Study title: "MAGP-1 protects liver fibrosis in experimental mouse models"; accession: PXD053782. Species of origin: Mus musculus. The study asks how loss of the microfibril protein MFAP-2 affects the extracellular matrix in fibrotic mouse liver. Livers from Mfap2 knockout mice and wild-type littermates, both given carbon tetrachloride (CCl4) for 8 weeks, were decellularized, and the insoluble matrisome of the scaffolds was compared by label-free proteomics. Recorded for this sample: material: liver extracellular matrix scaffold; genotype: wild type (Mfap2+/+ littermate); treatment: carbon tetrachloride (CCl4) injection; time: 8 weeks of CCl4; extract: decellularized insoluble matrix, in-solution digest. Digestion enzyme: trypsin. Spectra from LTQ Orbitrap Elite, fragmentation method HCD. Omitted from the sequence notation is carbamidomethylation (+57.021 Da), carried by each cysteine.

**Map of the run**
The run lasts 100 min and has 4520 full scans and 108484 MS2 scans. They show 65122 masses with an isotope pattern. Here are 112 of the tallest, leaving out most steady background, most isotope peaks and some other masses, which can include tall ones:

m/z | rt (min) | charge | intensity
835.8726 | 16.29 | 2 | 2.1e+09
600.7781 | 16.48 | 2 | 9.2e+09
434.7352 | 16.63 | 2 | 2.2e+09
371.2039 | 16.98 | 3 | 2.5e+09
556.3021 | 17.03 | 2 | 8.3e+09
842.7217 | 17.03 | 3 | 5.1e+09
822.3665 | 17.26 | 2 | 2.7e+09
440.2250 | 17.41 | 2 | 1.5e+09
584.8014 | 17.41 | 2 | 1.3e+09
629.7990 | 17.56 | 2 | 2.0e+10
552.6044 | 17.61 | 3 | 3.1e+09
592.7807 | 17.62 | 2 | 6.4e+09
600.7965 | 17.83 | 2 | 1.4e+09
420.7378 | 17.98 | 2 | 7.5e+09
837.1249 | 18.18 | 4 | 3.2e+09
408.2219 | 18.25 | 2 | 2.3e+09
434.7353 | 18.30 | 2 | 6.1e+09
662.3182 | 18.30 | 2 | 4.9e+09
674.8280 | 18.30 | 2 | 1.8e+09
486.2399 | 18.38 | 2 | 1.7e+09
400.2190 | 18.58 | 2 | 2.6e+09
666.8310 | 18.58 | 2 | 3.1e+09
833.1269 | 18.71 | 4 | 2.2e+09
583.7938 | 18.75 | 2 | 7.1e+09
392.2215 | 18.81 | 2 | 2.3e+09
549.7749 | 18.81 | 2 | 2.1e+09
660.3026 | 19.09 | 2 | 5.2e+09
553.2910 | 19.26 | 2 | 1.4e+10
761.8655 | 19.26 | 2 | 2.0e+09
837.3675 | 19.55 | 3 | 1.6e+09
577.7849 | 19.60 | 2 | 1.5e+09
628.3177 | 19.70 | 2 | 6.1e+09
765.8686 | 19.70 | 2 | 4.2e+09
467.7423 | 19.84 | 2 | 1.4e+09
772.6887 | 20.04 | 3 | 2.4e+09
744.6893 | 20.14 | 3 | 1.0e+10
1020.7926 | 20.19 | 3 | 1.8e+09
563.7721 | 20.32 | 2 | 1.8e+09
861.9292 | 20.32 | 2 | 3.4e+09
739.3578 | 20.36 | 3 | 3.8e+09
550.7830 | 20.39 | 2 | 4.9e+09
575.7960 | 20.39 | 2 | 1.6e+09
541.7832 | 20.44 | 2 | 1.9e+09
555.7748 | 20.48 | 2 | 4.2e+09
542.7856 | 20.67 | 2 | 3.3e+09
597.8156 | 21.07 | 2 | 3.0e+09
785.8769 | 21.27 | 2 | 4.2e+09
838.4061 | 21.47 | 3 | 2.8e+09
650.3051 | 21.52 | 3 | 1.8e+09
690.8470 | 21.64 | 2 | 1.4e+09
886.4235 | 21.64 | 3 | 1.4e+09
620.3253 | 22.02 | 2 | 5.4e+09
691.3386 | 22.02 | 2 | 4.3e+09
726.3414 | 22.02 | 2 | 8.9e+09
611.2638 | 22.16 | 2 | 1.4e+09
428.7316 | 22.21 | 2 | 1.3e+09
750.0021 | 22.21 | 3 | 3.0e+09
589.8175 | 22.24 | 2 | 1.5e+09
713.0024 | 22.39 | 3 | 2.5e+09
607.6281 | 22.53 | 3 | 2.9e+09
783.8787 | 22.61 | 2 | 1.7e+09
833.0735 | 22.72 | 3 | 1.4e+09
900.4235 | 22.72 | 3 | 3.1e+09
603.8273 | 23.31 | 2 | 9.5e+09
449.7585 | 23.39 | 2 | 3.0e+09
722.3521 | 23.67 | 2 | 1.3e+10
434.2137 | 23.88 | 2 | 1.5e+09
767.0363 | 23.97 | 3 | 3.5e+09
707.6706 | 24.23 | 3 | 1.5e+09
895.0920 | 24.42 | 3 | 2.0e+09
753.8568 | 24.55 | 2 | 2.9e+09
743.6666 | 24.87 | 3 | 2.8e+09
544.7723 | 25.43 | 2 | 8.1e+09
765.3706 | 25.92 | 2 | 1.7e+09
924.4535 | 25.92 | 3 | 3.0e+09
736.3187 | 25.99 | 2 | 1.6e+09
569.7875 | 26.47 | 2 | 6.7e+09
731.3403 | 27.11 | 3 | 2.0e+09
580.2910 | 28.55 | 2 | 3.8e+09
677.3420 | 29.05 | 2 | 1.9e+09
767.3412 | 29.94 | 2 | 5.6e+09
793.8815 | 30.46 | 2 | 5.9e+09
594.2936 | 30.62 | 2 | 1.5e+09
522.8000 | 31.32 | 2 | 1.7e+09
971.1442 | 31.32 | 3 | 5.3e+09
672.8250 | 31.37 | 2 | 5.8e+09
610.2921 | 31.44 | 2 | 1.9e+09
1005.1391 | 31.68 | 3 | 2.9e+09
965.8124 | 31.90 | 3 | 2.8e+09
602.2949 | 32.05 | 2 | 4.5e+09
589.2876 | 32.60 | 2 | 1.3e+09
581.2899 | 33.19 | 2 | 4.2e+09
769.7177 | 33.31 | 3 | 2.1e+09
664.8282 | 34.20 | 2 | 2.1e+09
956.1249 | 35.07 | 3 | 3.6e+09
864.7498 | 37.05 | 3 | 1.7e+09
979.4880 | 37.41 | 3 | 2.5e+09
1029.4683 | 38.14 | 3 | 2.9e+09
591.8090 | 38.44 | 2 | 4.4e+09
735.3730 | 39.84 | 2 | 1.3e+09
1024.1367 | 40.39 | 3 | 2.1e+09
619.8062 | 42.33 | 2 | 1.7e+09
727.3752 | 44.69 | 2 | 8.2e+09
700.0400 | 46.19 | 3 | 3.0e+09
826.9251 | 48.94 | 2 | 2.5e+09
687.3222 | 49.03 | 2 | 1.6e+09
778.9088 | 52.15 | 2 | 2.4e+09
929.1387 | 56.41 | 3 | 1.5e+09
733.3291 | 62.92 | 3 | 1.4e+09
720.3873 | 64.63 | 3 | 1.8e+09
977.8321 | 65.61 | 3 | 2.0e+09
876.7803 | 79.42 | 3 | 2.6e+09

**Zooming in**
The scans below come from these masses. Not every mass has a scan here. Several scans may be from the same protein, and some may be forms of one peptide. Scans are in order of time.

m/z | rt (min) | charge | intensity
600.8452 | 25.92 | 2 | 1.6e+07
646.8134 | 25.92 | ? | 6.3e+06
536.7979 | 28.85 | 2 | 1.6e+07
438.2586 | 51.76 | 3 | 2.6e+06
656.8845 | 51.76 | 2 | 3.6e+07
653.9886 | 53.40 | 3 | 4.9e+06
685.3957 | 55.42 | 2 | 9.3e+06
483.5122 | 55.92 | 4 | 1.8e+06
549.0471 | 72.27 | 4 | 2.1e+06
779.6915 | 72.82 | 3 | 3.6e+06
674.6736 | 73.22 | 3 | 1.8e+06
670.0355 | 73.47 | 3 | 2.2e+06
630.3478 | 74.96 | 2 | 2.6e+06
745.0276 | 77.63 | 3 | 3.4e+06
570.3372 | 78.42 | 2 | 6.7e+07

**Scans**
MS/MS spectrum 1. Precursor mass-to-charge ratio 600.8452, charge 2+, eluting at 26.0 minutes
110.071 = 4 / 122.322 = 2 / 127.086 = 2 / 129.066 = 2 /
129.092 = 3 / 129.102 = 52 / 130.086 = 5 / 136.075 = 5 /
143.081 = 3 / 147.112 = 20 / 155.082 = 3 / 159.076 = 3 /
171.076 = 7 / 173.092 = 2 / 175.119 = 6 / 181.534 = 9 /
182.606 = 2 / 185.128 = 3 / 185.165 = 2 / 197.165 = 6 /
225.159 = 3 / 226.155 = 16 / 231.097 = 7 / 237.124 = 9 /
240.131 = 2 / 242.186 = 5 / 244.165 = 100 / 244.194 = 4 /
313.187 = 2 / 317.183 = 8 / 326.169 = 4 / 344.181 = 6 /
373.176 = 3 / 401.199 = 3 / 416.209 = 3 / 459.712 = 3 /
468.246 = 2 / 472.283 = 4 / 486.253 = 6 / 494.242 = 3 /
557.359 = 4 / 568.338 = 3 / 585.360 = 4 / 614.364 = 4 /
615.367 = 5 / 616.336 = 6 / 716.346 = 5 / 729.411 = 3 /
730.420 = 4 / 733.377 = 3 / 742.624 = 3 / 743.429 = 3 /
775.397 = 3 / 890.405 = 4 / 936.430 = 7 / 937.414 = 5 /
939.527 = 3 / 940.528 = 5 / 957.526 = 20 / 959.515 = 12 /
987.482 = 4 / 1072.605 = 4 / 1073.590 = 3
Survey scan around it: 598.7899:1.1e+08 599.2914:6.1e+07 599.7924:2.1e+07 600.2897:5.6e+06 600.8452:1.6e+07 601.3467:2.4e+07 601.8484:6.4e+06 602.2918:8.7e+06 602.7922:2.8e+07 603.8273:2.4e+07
Matched peaks: 129.102 [y1-H2O], 130.086 [y1-NH3], 147.112 [y1], 159.076 [internal-GT], 225.159 [b2-NH3], 226.155 [y2-H2O], 231.097 [internal-TE], 242.186 [b2], 244.165 [y2], 326.169 [internal-LTE-H2O], 344.181 [internal-LTE], 472.283 [b4], 568.338 [b5-NH3], 585.360 [b5], 616.336 [y6], 729.411 [y7], 743.429 [b7], 939.527 [b9-H2O], 957.526 [b9], 959.515 [y9]
Assignment: KLTELGTVDPK 99%

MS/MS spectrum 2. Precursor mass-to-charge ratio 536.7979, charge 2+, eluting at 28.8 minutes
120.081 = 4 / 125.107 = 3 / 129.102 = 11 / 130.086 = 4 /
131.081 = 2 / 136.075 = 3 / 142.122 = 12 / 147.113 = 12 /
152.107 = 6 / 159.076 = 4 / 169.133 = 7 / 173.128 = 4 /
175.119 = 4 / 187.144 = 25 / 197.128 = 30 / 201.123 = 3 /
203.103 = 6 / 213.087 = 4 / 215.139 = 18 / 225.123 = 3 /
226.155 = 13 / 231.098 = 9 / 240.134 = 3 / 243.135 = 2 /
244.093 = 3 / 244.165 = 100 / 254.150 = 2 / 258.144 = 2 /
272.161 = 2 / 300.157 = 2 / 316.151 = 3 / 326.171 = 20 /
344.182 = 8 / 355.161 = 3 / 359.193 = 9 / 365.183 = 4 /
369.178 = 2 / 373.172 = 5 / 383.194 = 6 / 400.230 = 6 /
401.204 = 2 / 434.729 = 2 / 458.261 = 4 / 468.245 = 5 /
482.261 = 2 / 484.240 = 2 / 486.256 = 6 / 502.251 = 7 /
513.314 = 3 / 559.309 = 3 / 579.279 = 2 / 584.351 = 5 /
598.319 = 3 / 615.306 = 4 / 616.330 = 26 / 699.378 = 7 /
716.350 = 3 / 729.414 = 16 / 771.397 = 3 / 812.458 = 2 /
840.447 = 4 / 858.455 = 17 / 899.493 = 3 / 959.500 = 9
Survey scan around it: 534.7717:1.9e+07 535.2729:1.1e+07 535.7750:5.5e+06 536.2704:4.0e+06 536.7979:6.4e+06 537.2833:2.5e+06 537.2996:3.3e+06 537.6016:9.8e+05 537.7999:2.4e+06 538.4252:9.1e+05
Against scan 1, the neutral mass is about 128.09 Da lighter. Shared peaks include scan 1's y1, y2, y6, y7 and y9. Shifted by that mass: that scan's b4 to 344.182 (b3 here).
Matched peaks: 129.102 [y1-H2O], 130.086 [y1-NH3], 131.081 [internal-GT-CO], 147.113 [y1], 159.076 [internal-GT], 173.128 [internal-TV-CO], 187.144 [a2], 197.128 [b2-H2O], 201.123 [internal-TV], 203.103 [internal-TE-CO], 213.087 [internal-DP], 215.139 [b2], 225.123 [internal-EL-H2O], 226.155 [y2-H2O], 231.098 [internal-TE], 240.134 [internal-GTV-H2O], 243.135 [internal-EL], 244.165 [y2], 254.150 [internal-LGT-H2O], 258.144 [internal-GTV], 272.161 [internal-LGT], 300.157 [y6-NH3++], 316.151 [internal-TVD], 326.171 [b3-H2O], 344.182 [b3], 359.193 [y3], 373.172 [internal-GTVD], 401.204 [internal-TELG], 458.261 [y4], 559.309 [y5], 598.319 [y6-H2O], 616.330 [y6], 729.414 [y7], 840.447 [y8-H2O], 858.455 [y8], 959.500 [y9]
Assignment: LTELGTVDPK 99%

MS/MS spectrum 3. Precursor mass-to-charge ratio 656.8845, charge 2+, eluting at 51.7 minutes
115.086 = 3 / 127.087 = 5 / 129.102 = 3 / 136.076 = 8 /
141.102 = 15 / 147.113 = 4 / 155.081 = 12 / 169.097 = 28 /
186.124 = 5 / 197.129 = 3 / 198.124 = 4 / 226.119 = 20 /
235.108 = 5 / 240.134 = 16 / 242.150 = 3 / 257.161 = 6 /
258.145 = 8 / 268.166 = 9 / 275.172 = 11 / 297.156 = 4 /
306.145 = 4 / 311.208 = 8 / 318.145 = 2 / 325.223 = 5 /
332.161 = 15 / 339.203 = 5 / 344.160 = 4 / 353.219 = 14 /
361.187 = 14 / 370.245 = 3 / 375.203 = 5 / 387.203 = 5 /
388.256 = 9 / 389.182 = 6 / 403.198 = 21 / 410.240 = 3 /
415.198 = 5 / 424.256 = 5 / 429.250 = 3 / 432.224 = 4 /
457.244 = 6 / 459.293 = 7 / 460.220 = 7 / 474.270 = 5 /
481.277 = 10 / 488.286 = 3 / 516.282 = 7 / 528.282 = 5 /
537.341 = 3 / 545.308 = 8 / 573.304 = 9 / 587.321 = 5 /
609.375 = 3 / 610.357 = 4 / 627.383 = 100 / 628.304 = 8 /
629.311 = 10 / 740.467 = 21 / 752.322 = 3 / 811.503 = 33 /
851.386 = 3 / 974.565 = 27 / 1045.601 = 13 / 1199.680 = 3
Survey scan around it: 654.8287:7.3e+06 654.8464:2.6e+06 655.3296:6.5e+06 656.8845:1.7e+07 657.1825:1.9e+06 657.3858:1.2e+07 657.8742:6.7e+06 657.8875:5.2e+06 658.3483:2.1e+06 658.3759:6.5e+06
Matched peaks: 127.087 [internal-GP-CO], 129.102 [y1-H2O], 136.076 [Imm-Y], 141.102 [internal-PA-CO], 147.113 [y1], 155.081 [internal-GP], 169.097 [internal-PA], 226.119 [internal-GPA], 235.108 [internal-AY], 240.134 [internal-PAA], 242.150 [internal-LQ], 257.161 [y2-H2O], 258.145 [y2-NH3], 268.166 [b3], 275.172 [y2], 306.145 [internal-AYA], 311.208 [a4], 332.161 [internal-PAY], 339.203 [b4], 353.219 [internal-AIPA], 370.245 [y3-H2O], 388.256 [y3], 389.182 [internal-GPAY], 403.198 [internal-PAYA], 459.293 [y4], 481.277 [internal-PAALQ], 516.282 [internal-PAYAI], 545.308 [a6], 573.304 [b6], 610.357 [y6-NH3], 627.383 [y6], 740.467 [y7], 811.503 [y8], 974.565 [y9], 1045.601 [y10], 1199.680 [y12]
Assignment: IGPAYAIPAALQK 99%

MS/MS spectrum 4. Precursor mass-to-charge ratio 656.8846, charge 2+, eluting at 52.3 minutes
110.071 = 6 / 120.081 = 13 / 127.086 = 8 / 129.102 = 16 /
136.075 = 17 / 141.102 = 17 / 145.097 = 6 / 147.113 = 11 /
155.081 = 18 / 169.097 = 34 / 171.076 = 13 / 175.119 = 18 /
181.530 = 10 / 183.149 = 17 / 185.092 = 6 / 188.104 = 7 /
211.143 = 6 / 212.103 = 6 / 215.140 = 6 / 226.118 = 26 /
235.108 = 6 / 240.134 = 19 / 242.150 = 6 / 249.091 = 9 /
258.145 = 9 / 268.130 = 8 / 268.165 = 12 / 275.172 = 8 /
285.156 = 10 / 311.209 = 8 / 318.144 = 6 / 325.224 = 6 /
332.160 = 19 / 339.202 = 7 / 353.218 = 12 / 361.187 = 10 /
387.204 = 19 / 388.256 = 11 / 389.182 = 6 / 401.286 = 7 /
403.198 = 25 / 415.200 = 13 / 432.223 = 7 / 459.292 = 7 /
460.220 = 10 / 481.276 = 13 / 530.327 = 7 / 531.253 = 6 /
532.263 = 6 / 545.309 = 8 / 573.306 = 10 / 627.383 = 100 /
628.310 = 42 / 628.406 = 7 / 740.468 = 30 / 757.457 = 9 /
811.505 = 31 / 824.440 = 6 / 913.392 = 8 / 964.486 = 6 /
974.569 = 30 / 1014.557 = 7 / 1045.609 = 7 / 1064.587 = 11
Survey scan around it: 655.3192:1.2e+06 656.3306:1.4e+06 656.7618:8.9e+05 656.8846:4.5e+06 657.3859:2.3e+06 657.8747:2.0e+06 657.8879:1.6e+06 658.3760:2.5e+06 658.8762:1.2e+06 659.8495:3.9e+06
Same precursor as scan 3. Recurring here: scan 3's y2, y3, y4, y6, y7, y8, y9 and y10.
Matched peaks: 129.102 [y1-H2O], 136.075 [Imm-Y], 147.113 [y1], 226.118 [internal-GPA], 240.134 [internal-PAA], 258.145 [y2-NH3], 268.165 [b3], 275.172 [y2], 311.209 [a4], 332.160 [internal-PAY], 339.202 [b4], 353.218 [internal-AIPA], 388.256 [y3], 389.182 [internal-GPAY], 403.198 [internal-PAYA], 459.292 [y4], 481.276 [internal-PAALQ], 530.327 [y5], 545.309 [a6], 573.306 [b6], 627.383 [y6], 740.468 [y7], 811.505 [y8], 974.569 [y9], 1045.609 [y10]
Assignment: IGPAYAIPAALQK 99%

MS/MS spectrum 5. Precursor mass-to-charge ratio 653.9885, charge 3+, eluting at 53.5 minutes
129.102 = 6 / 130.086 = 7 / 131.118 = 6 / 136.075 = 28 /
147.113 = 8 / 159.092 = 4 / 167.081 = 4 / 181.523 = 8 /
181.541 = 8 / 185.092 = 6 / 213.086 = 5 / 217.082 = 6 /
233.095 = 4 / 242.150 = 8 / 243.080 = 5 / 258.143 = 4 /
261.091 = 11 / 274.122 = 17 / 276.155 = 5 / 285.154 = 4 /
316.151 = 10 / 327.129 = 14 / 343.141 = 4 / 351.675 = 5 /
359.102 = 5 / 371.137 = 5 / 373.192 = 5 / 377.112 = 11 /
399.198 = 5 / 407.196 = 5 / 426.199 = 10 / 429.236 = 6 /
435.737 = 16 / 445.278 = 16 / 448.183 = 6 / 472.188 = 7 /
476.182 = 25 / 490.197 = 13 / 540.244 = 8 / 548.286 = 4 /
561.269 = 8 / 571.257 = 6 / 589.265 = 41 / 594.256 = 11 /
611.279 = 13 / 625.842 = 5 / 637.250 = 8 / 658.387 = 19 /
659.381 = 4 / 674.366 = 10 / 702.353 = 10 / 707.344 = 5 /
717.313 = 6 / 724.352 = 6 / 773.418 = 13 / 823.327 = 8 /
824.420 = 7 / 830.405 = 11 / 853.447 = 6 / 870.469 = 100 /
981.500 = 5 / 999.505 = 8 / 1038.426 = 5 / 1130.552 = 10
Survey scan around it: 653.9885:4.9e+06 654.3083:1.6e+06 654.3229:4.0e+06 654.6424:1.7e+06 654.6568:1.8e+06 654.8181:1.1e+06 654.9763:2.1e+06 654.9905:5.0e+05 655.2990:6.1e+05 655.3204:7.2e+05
Matched peaks: 129.102 [y1-H2O], 130.086 [y1-NH3], 147.113 [y1], 185.092 [internal-PD-CO], 213.086 [internal-PD], 217.082 [internal-SE], 233.095 [internal-ME-CO], 242.150 [internal-LQ], 243.080 [internal-ME-H2O], 261.091 [internal-ME], 274.122 [b2], 285.154 [internal-VNA], 316.151 [internal-SEV], 327.129 [internal-PDN], 343.141 [b3-H2O], 359.102 [internal-CSE-H2O], 373.192 [internal-LQM], 377.112 [internal-CSE], 399.198 [internal-NVNA], 426.199 [internal-PDNV], 429.236 [internal-SEVL], 435.737 [y8++], 445.278 [y4], 472.188 [b4-H2O], 476.182 [internal-CSEV], 490.197 [b4], 540.244 [internal-PDNVN], 561.269 [a5], 571.257 [b5-H2O], 589.265 [b5], 611.279 [internal-PDNVNA], 658.387 [y6], 702.353 [b6], 773.418 [y7], 830.405 [b7], 853.447 [y8-NH3], 870.469 [y8], 981.500 [y9-H2O], 999.505 [y9], 1130.552 [y10]
Assignment: ICSEVLQMEPDNVNALK 99%

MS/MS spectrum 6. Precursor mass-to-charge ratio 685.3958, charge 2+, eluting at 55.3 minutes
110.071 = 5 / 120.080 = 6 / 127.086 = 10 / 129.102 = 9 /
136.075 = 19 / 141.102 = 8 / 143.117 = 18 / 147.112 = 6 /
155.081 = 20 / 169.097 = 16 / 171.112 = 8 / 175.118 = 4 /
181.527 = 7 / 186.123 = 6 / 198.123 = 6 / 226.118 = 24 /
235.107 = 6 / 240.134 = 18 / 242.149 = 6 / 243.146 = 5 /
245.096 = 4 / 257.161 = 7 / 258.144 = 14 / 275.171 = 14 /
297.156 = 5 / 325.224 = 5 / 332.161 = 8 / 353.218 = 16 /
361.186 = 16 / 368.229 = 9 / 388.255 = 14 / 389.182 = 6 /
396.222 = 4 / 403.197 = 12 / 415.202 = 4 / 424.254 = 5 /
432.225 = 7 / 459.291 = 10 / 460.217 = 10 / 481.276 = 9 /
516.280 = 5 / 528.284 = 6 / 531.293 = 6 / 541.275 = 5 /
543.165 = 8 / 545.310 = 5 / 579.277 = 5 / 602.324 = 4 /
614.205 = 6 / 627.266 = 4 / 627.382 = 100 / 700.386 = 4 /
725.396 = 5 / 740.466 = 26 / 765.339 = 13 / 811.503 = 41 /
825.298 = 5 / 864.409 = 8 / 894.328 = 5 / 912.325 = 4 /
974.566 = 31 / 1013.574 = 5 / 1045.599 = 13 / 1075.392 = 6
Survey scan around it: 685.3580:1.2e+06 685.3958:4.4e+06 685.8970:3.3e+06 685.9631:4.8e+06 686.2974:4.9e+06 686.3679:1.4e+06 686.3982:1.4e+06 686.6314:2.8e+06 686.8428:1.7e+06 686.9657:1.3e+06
Against scan 4, the neutral mass is about 57.02 Da heavier. Shared peaks include scan 4's y2, y3, y4, y6, y7, y8, y9 and y10. Shifted by that mass: that scan's b4 to 396.222 (b5 here).
Matched peaks: 127.086 [internal-GP-CO], 129.102 [y1-H2O], 136.075 [Imm-Y], 141.102 [internal-PA-CO], 143.117 [a2], 147.112 [y1], 155.081 [internal-GP], 169.097 [internal-PA], 171.112 [b2], 226.118 [internal-GPA], 235.107 [internal-AY], 240.134 [internal-PAA], 242.149 [internal-LQ], 257.161 [y2-H2O], 258.144 [y2-NH3], 275.171 [y2], 332.161 [internal-PAY], 353.218 [internal-AIPA], 368.229 [a5], 388.255 [y3], 389.182 [internal-GPAY], 396.222 [b5], 403.197 [internal-PAYA], 459.291 [y4], 481.276 [internal-PAALQ], 516.280 [internal-PAYAI], 541.275 [b6-H2O], 627.382 [y6], 725.396 [b8-H2O], 740.466 [y7], 811.503 [y8], 974.566 [y9], 1045.599 [y10]
Assignment: GIGPAYAIPAALQK 99%

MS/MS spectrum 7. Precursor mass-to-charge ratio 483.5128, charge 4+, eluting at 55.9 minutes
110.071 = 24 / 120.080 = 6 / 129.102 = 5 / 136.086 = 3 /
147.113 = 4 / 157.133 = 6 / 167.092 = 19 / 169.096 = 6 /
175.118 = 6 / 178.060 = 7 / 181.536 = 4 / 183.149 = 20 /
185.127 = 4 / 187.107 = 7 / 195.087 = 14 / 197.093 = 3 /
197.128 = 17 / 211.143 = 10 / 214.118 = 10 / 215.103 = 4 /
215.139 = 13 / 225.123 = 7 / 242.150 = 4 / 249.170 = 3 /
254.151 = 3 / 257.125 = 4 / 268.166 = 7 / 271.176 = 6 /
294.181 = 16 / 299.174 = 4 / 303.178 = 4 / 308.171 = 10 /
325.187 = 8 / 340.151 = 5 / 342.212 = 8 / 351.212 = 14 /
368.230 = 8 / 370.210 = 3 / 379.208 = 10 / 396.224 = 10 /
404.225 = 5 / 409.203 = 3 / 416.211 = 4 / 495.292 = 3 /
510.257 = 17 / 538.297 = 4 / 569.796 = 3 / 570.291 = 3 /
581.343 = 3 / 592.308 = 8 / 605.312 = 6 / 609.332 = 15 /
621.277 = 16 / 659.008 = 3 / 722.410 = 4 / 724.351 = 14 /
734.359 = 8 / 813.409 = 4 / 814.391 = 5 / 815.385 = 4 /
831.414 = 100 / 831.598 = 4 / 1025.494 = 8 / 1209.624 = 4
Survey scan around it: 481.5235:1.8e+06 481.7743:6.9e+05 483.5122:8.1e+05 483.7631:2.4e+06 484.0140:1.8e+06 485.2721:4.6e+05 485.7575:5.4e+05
Matched peaks: 110.071 [Imm-H], 157.133 [internal-AI-CO], 167.092 [internal-GH-CO], 175.118 [y1], 183.149 [internal-PL-CO], 185.127 [internal-AI], 195.087 [internal-GH], 197.093 [b2-NH3], 211.143 [internal-PL], 214.118 [b2], 242.150 [internal-GAI], 268.166 [internal-PLG], 299.174 [internal-LGGA], 303.178 [y3], 308.171 [internal-LGH], 325.187 [internal-NPL], 379.208 [internal-ALGH], 396.224 [internal-PLGGA], 404.225 [y4], 416.211 [y8++], 538.297 [b6], 569.796 [y11++], 581.343 [a7], 592.308 [b7-NH3], 605.312 [y12++], 609.332 [b7], 621.277 [y6], 722.410 [b8], 734.359 [y7], 813.409 [y8-H2O], 814.391 [y8-NH3], 831.414 [y8], 1025.494 [y10], 1209.624 [y12]
Assignment: VNPLGGAIALGHPLGCTGAR 99%

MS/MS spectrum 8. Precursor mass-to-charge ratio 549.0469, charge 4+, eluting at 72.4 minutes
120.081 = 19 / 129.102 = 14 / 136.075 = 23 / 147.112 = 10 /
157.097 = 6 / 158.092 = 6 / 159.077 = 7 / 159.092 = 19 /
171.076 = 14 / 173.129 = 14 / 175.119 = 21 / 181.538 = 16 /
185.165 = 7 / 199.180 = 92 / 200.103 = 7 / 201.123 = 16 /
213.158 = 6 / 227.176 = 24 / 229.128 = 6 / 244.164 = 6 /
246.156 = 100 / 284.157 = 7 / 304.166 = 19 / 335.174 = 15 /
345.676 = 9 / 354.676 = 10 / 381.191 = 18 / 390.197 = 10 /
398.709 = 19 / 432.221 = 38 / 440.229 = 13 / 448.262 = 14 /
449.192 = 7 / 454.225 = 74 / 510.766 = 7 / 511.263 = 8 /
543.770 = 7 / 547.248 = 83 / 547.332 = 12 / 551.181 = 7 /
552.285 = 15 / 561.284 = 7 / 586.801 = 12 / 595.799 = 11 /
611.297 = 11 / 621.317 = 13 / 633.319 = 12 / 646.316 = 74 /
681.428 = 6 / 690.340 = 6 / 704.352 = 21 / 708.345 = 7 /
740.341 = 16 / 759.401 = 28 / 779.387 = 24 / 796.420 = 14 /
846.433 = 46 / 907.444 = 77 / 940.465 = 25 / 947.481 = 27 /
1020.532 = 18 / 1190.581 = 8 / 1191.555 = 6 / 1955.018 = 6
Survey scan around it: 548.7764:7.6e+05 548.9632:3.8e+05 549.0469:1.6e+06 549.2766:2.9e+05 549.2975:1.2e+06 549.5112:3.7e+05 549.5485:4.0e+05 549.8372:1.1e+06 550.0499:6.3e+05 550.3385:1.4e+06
Matched peaks: 120.081 [Imm-F], 158.092 [y1-NH3], 159.077 [internal-AS], 173.129 [internal-SL-CO], 175.119 [y1], 185.165 [internal-LV-CO], 199.180 [a2], 200.103 [internal-AQ], 201.123 [internal-SL], 213.158 [internal-LV], 227.176 [b2], 229.128 [y2-NH3], 246.156 [y2], 432.221 [y4], 547.248 [y5], 611.297 [internal-PFHAAS], 621.317 [internal-PPFHAA], 646.316 [y6], 759.401 [y7], 846.433 [y8], 947.481 [y9]
Assignment: LIPPFHAASAQLTSLVDADAR 90%

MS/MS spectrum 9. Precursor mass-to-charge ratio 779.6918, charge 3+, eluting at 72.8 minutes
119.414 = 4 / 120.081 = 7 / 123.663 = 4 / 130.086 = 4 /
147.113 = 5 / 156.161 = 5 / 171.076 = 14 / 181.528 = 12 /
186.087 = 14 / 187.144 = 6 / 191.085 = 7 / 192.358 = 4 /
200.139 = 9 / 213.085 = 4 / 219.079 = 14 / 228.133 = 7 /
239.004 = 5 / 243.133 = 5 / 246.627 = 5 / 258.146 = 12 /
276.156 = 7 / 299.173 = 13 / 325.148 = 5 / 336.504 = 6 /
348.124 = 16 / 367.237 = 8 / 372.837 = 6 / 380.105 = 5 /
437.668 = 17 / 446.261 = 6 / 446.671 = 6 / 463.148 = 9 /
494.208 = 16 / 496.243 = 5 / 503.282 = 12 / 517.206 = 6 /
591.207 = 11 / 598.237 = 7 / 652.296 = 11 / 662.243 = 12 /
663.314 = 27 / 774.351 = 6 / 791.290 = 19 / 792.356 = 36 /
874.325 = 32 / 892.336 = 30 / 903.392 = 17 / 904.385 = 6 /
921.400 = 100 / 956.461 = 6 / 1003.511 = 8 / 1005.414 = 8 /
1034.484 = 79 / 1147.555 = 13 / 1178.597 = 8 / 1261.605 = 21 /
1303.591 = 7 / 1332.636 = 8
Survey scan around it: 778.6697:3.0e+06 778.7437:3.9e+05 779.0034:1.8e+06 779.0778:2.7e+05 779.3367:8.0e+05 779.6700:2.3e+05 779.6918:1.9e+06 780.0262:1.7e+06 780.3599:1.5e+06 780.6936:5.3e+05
Matched peaks: 130.086 [y1-NH3], 147.113 [y1], 186.087 [internal-AN], 191.085 [a2], 200.139 [internal-NL-CO], 219.079 [b2], 228.133 [internal-NL], 243.133 [internal-IE], 258.146 [y2-H2O], 276.156 [y2], 299.173 [internal-IAN], 348.124 [b3], 446.261 [y4], 463.148 [b4], 503.282 [y5], 591.207 [b5], 662.243 [b6], 663.314 [y6], 774.351 [y7-H2O], 791.290 [b7], 792.356 [y7], 874.325 [b8-H2O], 892.336 [b8], 903.392 [y8-H2O], 904.385 [y8-NH3], 921.400 [y8], 1005.414 [b9], 1034.484 [y9], 1147.555 [y10], 1261.605 [y11], 1303.591 [b12], 1332.636 [y12]
Assignment: M[+15.9949]AEDQAETIANLIEECGGLEK 99%

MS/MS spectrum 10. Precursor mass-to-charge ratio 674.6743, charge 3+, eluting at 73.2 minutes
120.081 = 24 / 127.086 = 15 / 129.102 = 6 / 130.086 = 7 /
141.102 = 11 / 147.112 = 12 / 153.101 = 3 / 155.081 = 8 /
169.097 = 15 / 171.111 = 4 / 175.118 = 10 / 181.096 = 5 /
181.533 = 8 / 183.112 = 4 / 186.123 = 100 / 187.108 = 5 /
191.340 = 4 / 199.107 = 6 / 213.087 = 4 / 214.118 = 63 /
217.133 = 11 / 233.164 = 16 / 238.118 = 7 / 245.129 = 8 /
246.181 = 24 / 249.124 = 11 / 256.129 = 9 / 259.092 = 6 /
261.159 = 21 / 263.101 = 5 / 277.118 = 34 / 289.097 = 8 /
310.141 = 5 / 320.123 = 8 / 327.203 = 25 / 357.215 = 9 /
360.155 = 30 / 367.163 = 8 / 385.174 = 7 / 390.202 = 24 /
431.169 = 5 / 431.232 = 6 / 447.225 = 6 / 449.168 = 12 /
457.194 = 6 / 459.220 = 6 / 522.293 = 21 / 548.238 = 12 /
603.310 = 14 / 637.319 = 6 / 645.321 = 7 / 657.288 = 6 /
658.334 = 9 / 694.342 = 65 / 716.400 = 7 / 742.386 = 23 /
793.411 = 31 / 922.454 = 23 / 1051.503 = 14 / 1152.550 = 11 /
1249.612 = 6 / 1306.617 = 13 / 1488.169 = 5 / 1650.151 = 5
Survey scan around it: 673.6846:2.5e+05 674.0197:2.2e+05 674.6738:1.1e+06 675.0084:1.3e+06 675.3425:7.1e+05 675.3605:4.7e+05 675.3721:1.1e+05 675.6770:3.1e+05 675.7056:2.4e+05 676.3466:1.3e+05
Matched peaks: 120.081 [Imm-F], 127.086 [internal-GP-CO], 129.102 [y1-H2O], 130.086 [y1-NH3], 147.112 [y1], 155.081 [internal-GP], 171.111 [internal-IG], 181.096 [internal-PT-H2O], 186.123 [a2], 199.107 [internal-PT], 214.118 [b2], 233.164 [internal-IF-CO], 238.118 [internal-GPT-H2O], 246.181 [y2], 249.124 [internal-FE-CO], 256.129 [internal-GPT], 259.092 [internal-EE], 261.159 [internal-IF], 263.101 [internal-DF], 277.118 [internal-FE], 320.123 [internal-GDF], 327.203 [b3], 357.215 [y3-H2O], 385.174 [internal-GPTE], 390.202 [internal-IFE], 447.225 [internal-FEIG], 449.168 [internal-GDFE], 457.194 [internal-PTEE], 522.293 [y4], 603.310 [b5], 637.319 [y5], 694.342 [y6], 716.400 [b6], 793.411 [y7], 922.454 [y8], 1051.503 [y9], 1152.550 [y10], 1249.612 [y11], 1306.617 [y12]
Assignment: NVIFEIGPTEEVGDFEVK 99%

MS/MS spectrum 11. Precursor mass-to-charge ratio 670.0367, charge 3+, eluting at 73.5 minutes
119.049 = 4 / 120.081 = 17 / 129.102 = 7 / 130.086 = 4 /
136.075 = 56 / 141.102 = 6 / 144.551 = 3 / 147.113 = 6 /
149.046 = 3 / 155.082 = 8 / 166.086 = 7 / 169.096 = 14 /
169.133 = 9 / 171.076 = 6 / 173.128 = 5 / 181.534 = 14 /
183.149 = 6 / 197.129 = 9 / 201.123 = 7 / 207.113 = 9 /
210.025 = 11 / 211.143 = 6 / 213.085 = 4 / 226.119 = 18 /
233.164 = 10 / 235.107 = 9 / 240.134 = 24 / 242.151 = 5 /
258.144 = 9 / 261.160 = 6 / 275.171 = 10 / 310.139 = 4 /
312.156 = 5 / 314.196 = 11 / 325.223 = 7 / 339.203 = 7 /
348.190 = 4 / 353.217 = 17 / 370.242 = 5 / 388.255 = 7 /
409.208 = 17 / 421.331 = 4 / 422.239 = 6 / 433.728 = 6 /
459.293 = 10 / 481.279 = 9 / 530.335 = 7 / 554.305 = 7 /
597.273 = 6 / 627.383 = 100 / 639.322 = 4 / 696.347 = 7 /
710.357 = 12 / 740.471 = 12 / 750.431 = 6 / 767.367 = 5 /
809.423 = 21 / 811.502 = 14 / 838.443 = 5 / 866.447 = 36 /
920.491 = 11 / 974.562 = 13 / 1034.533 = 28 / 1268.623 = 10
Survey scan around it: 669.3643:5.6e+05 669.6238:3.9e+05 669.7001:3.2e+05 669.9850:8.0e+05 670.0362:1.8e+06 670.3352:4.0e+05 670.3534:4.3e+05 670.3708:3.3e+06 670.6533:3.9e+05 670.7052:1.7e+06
Against scan 6, the neutral mass is about 638.31 Da heavier. Shared peaks include that scan's y1, y2, y3, y4, y6, y7, y8 and y9. Shifted by that mass: scan 6's b2 to 809.423 (b8 here), b5 to 1034.533 (b11 here).
Matched peaks: 129.102 [y1-H2O], 130.086 [y1-NH3], 136.075 [Imm-Y], 141.102 [internal-PA-CO], 147.113 [y1], 155.082 [internal-GP], 169.096 [internal-PA], 169.133 [a2], 183.149 [internal-IP-CO], 197.129 [b2], 207.113 [internal-AY-CO], 211.143 [internal-IP], 213.085 [internal-PD], 226.119 [internal-GPA], 235.107 [internal-AY], 240.134 [internal-PAA], 242.151 [internal-LQ], 258.144 [y2-NH3], 275.171 [y2], 310.139 [internal-PPD], 312.156 [internal-PDV], 314.196 [y6++], 339.203 [internal-IGPA], 348.190 [internal-YAI], 353.217 [internal-AIPA], 370.242 [y3-H2O], 388.255 [y3], 409.208 [b4], 459.293 [y4], 481.279 [internal-PAALQ], 530.335 [y5], 597.273 [internal-PPDVMG], 627.383 [y6], 639.322 [b6], 696.347 [b7], 740.471 [y7], 809.423 [b8], 811.502 [y8], 866.447 [b9], 974.562 [y9], 1034.533 [b11], 1268.623 [b13]
Assignment: VPPDVMGIGPAYAIPAALQK 99%

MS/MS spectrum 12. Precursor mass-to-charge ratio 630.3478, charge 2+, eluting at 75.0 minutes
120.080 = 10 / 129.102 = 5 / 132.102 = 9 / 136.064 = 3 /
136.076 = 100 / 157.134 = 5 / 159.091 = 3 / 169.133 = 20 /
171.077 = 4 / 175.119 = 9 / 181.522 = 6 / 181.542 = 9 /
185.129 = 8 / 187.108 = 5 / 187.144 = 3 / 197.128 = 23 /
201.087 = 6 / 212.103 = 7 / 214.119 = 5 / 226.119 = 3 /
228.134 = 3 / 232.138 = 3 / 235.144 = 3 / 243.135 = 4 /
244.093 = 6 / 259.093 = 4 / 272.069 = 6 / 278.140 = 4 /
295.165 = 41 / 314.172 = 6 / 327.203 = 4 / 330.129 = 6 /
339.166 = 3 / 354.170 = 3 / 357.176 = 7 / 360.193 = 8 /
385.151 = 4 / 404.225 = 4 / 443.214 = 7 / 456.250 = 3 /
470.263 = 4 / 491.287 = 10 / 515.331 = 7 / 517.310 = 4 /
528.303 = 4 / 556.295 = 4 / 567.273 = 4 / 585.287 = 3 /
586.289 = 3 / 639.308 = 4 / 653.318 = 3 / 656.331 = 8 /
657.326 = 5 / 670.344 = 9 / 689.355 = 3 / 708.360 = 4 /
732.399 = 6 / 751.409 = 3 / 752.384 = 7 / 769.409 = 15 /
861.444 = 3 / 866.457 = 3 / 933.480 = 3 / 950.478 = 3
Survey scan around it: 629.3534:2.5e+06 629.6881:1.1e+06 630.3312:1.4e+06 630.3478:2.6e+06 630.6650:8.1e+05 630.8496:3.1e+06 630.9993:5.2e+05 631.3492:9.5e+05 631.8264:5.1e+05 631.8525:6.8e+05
Matched peaks: 132.102 [y1], 136.076 [Imm-Y], 157.134 [a2], 169.133 [internal-VP-CO], 185.129 [b2], 197.128 [internal-VP], 201.087 [internal-AE], 214.119 [internal-NV], 228.134 [internal-LN], 243.135 [internal-EL], 259.093 [internal-EE], 295.165 [y2], 314.172 [b3], 327.203 [internal-LNV], 330.129 [internal-AEE], 339.166 [internal-ELN-H2O], 357.176 [internal-ELN], 360.193 [internal-PVY], 443.214 [b4], 491.287 [y4], 528.303 [a5], 556.295 [b5], 653.318 [b6-NH3], 670.344 [b6], 752.384 [b7-NH3], 769.409 [b7], 866.457 [b8]
Assignment: LAEELNVPVYL 99%

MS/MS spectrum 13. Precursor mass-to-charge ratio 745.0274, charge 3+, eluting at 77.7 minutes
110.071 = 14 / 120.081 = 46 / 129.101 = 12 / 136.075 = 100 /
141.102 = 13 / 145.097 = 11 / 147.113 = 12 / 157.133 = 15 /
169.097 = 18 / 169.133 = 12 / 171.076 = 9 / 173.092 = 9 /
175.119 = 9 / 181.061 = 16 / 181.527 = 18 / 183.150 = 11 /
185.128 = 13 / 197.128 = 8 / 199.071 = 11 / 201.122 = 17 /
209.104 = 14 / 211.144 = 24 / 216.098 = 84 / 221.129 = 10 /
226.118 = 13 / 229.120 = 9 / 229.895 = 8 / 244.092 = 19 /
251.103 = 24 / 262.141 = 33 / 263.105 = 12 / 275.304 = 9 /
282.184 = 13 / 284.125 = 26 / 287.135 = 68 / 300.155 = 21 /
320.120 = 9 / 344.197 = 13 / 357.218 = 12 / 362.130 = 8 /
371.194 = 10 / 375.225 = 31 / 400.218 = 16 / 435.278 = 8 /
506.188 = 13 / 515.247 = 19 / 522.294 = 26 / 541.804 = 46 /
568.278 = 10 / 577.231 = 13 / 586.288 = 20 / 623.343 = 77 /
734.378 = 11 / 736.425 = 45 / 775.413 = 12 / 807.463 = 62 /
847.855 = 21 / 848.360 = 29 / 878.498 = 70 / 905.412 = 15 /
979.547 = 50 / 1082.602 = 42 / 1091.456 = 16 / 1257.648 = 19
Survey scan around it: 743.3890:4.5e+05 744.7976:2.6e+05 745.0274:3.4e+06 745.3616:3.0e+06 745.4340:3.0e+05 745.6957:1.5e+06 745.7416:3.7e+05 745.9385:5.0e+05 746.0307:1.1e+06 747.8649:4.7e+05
Matched peaks: 120.081 [Imm-F], 129.101 [y1-H2O], 136.075 [Imm-Y], 145.097 [internal-TA-CO], 147.113 [y1], 157.133 [internal-AL-CO], 173.092 [internal-TA], 185.128 [internal-AL], 199.071 [b2-NH3], 201.122 [internal-LD-CO], 216.098 [b2], 229.120 [internal-LD], 244.092 [internal-DGA], 262.141 [y2], 263.105 [internal-FD], 287.135 [b3], 300.155 [internal-ALD], 357.218 [y3-H2O], 371.194 [internal-ALDA], 375.225 [y3], 400.218 [b4], 515.247 [b5], 522.294 [y4], 568.278 [b6-H2O], 586.288 [b6], 623.343 [y5], 736.425 [y6], 807.463 [y7], 878.498 [y8], 905.412 [b9], 979.547 [y9], 1091.456 [b11], 1257.648 [y11]
Assignment: SQALDAFDGADYTAAITFLDK 99%

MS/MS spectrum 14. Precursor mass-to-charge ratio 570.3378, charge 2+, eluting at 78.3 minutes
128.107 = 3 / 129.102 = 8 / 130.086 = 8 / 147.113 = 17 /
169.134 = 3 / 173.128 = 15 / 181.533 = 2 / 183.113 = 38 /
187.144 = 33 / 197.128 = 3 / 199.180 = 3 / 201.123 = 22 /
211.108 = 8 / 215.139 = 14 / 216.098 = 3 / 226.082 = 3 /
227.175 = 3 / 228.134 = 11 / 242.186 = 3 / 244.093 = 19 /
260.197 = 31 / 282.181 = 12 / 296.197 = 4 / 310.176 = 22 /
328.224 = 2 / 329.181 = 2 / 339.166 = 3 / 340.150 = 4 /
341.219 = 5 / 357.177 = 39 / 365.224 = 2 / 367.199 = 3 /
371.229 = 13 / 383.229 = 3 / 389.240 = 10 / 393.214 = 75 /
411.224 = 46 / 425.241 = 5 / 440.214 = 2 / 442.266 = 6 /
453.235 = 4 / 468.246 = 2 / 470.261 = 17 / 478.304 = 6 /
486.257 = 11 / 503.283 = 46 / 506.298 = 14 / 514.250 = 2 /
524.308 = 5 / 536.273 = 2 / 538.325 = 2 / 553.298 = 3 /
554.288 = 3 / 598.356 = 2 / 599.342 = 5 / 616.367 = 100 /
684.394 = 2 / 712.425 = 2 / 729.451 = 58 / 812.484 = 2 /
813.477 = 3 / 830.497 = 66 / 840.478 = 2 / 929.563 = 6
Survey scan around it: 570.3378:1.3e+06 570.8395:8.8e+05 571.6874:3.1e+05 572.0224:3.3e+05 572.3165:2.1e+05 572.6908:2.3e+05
Matched peaks: 129.102 [y1-H2O], 130.086 [y1-NH3], 147.113 [y1], 173.128 [internal-VT-CO], 183.113 [a2], 187.144 [internal-TL-CO], 197.128 [internal-TL-H2O], 199.180 [internal-LL-CO], 201.123 [internal-VT], 211.108 [b2], 215.139 [internal-TL], 216.098 [internal-NE-CO], 226.082 [internal-NE-H2O], 227.175 [internal-LL], 228.134 [internal-LN], 242.186 [y2-H2O], 244.093 [internal-NE], 260.197 [y2], 282.181 [a3], 310.176 [b3], 328.224 [internal-TLL], 339.166 [internal-LNE-H2O], 341.219 [internal-LLN], 357.177 [internal-LNE], 371.229 [y3-H2O], 383.229 [a4], 389.240 [y3], 393.214 [b4-H2O], 411.224 [b4], 442.266 [internal-TLLN], 470.261 [internal-LLNE], 486.257 [y4-NH3], 503.283 [y4], 506.298 [b5-H2O], 524.308 [b5], 598.356 [y5-H2O], 599.342 [y5-NH3], 616.367 [y5], 712.425 [y6-NH3], 729.451 [y6], 812.484 [y7-H2O], 813.477 [y7-NH3], 830.497 [y7], 929.563 [y8]
Assignment: [-17.0265]-QVVTLLNELK 99%

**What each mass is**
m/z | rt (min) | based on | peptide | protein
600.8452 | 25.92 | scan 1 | KLTELGTVDPK | Iqgap1
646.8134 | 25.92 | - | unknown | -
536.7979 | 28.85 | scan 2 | LTELGTVDPK | Iqgap1
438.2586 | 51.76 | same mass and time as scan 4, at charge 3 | IGPAYAIPAALQK | Acaa1b (or a close relative)
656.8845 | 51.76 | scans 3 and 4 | IGPAYAIPAALQK | Acaa1b (or a close relative)
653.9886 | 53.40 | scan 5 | ICSEVLQMEPDNVNALK | Dnajc3
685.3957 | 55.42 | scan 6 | GIGPAYAIPAALQK | Acaa1b (or a close relative)
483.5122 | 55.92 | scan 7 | VNPLGGAIALGHPLGCTGAR | Acaa1b (or a close relative)
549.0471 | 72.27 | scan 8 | LIPPFHAASAQLTSLVDADAR | Ftcd
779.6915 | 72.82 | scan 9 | M[+15.9949]AEDQAETIANLIEECGGLEK | Kpna4
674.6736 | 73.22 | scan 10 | NVIFEIGPTEEVGDFEVK | Iqgap1
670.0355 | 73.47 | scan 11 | VPPDVMGIGPAYAIPAALQK | Acaa1b (or a close relative)
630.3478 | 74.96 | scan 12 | LAEELNVPVYL | Ftcd
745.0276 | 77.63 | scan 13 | SQALDAFDGADYTAAITFLDK | Dnajc3
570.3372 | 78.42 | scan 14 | [-17.0265]-QVVTLLNELK | Acaa1b (or a close relative)

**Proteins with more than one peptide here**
- Scans 1, 2 and 10: 3 peptides of Ras GTPase-activating-like protein IQGAP1 (Iqgap1, Q9JKF1). These scans cover residues 1465-1475 and 1587-1604 of its 1657 residues.
- Scans 3, 4, 6, 7, 11 and 14: 5 peptides of 3-ketoacyl-CoA thiolase B, peroxisomal (Acaa1b, Q8VCH0). These scans cover residues 312-331 and 366-395 of its 424 residues. Each could also come from a close relative.
- Scans 5 and 13: 2 peptides of DnaJ homolog subfamily C member 3 (Dnajc3, Q91YW3). These scans cover residues 159-179 and 328-344 of its 504 residues.
- Scans 8 and 12: 2 peptides of Formimidoyltransferase-cyclodeaminase (Ftcd, Q91XD4). These scans cover residues 115-125 and 394-414 of its 541 residues.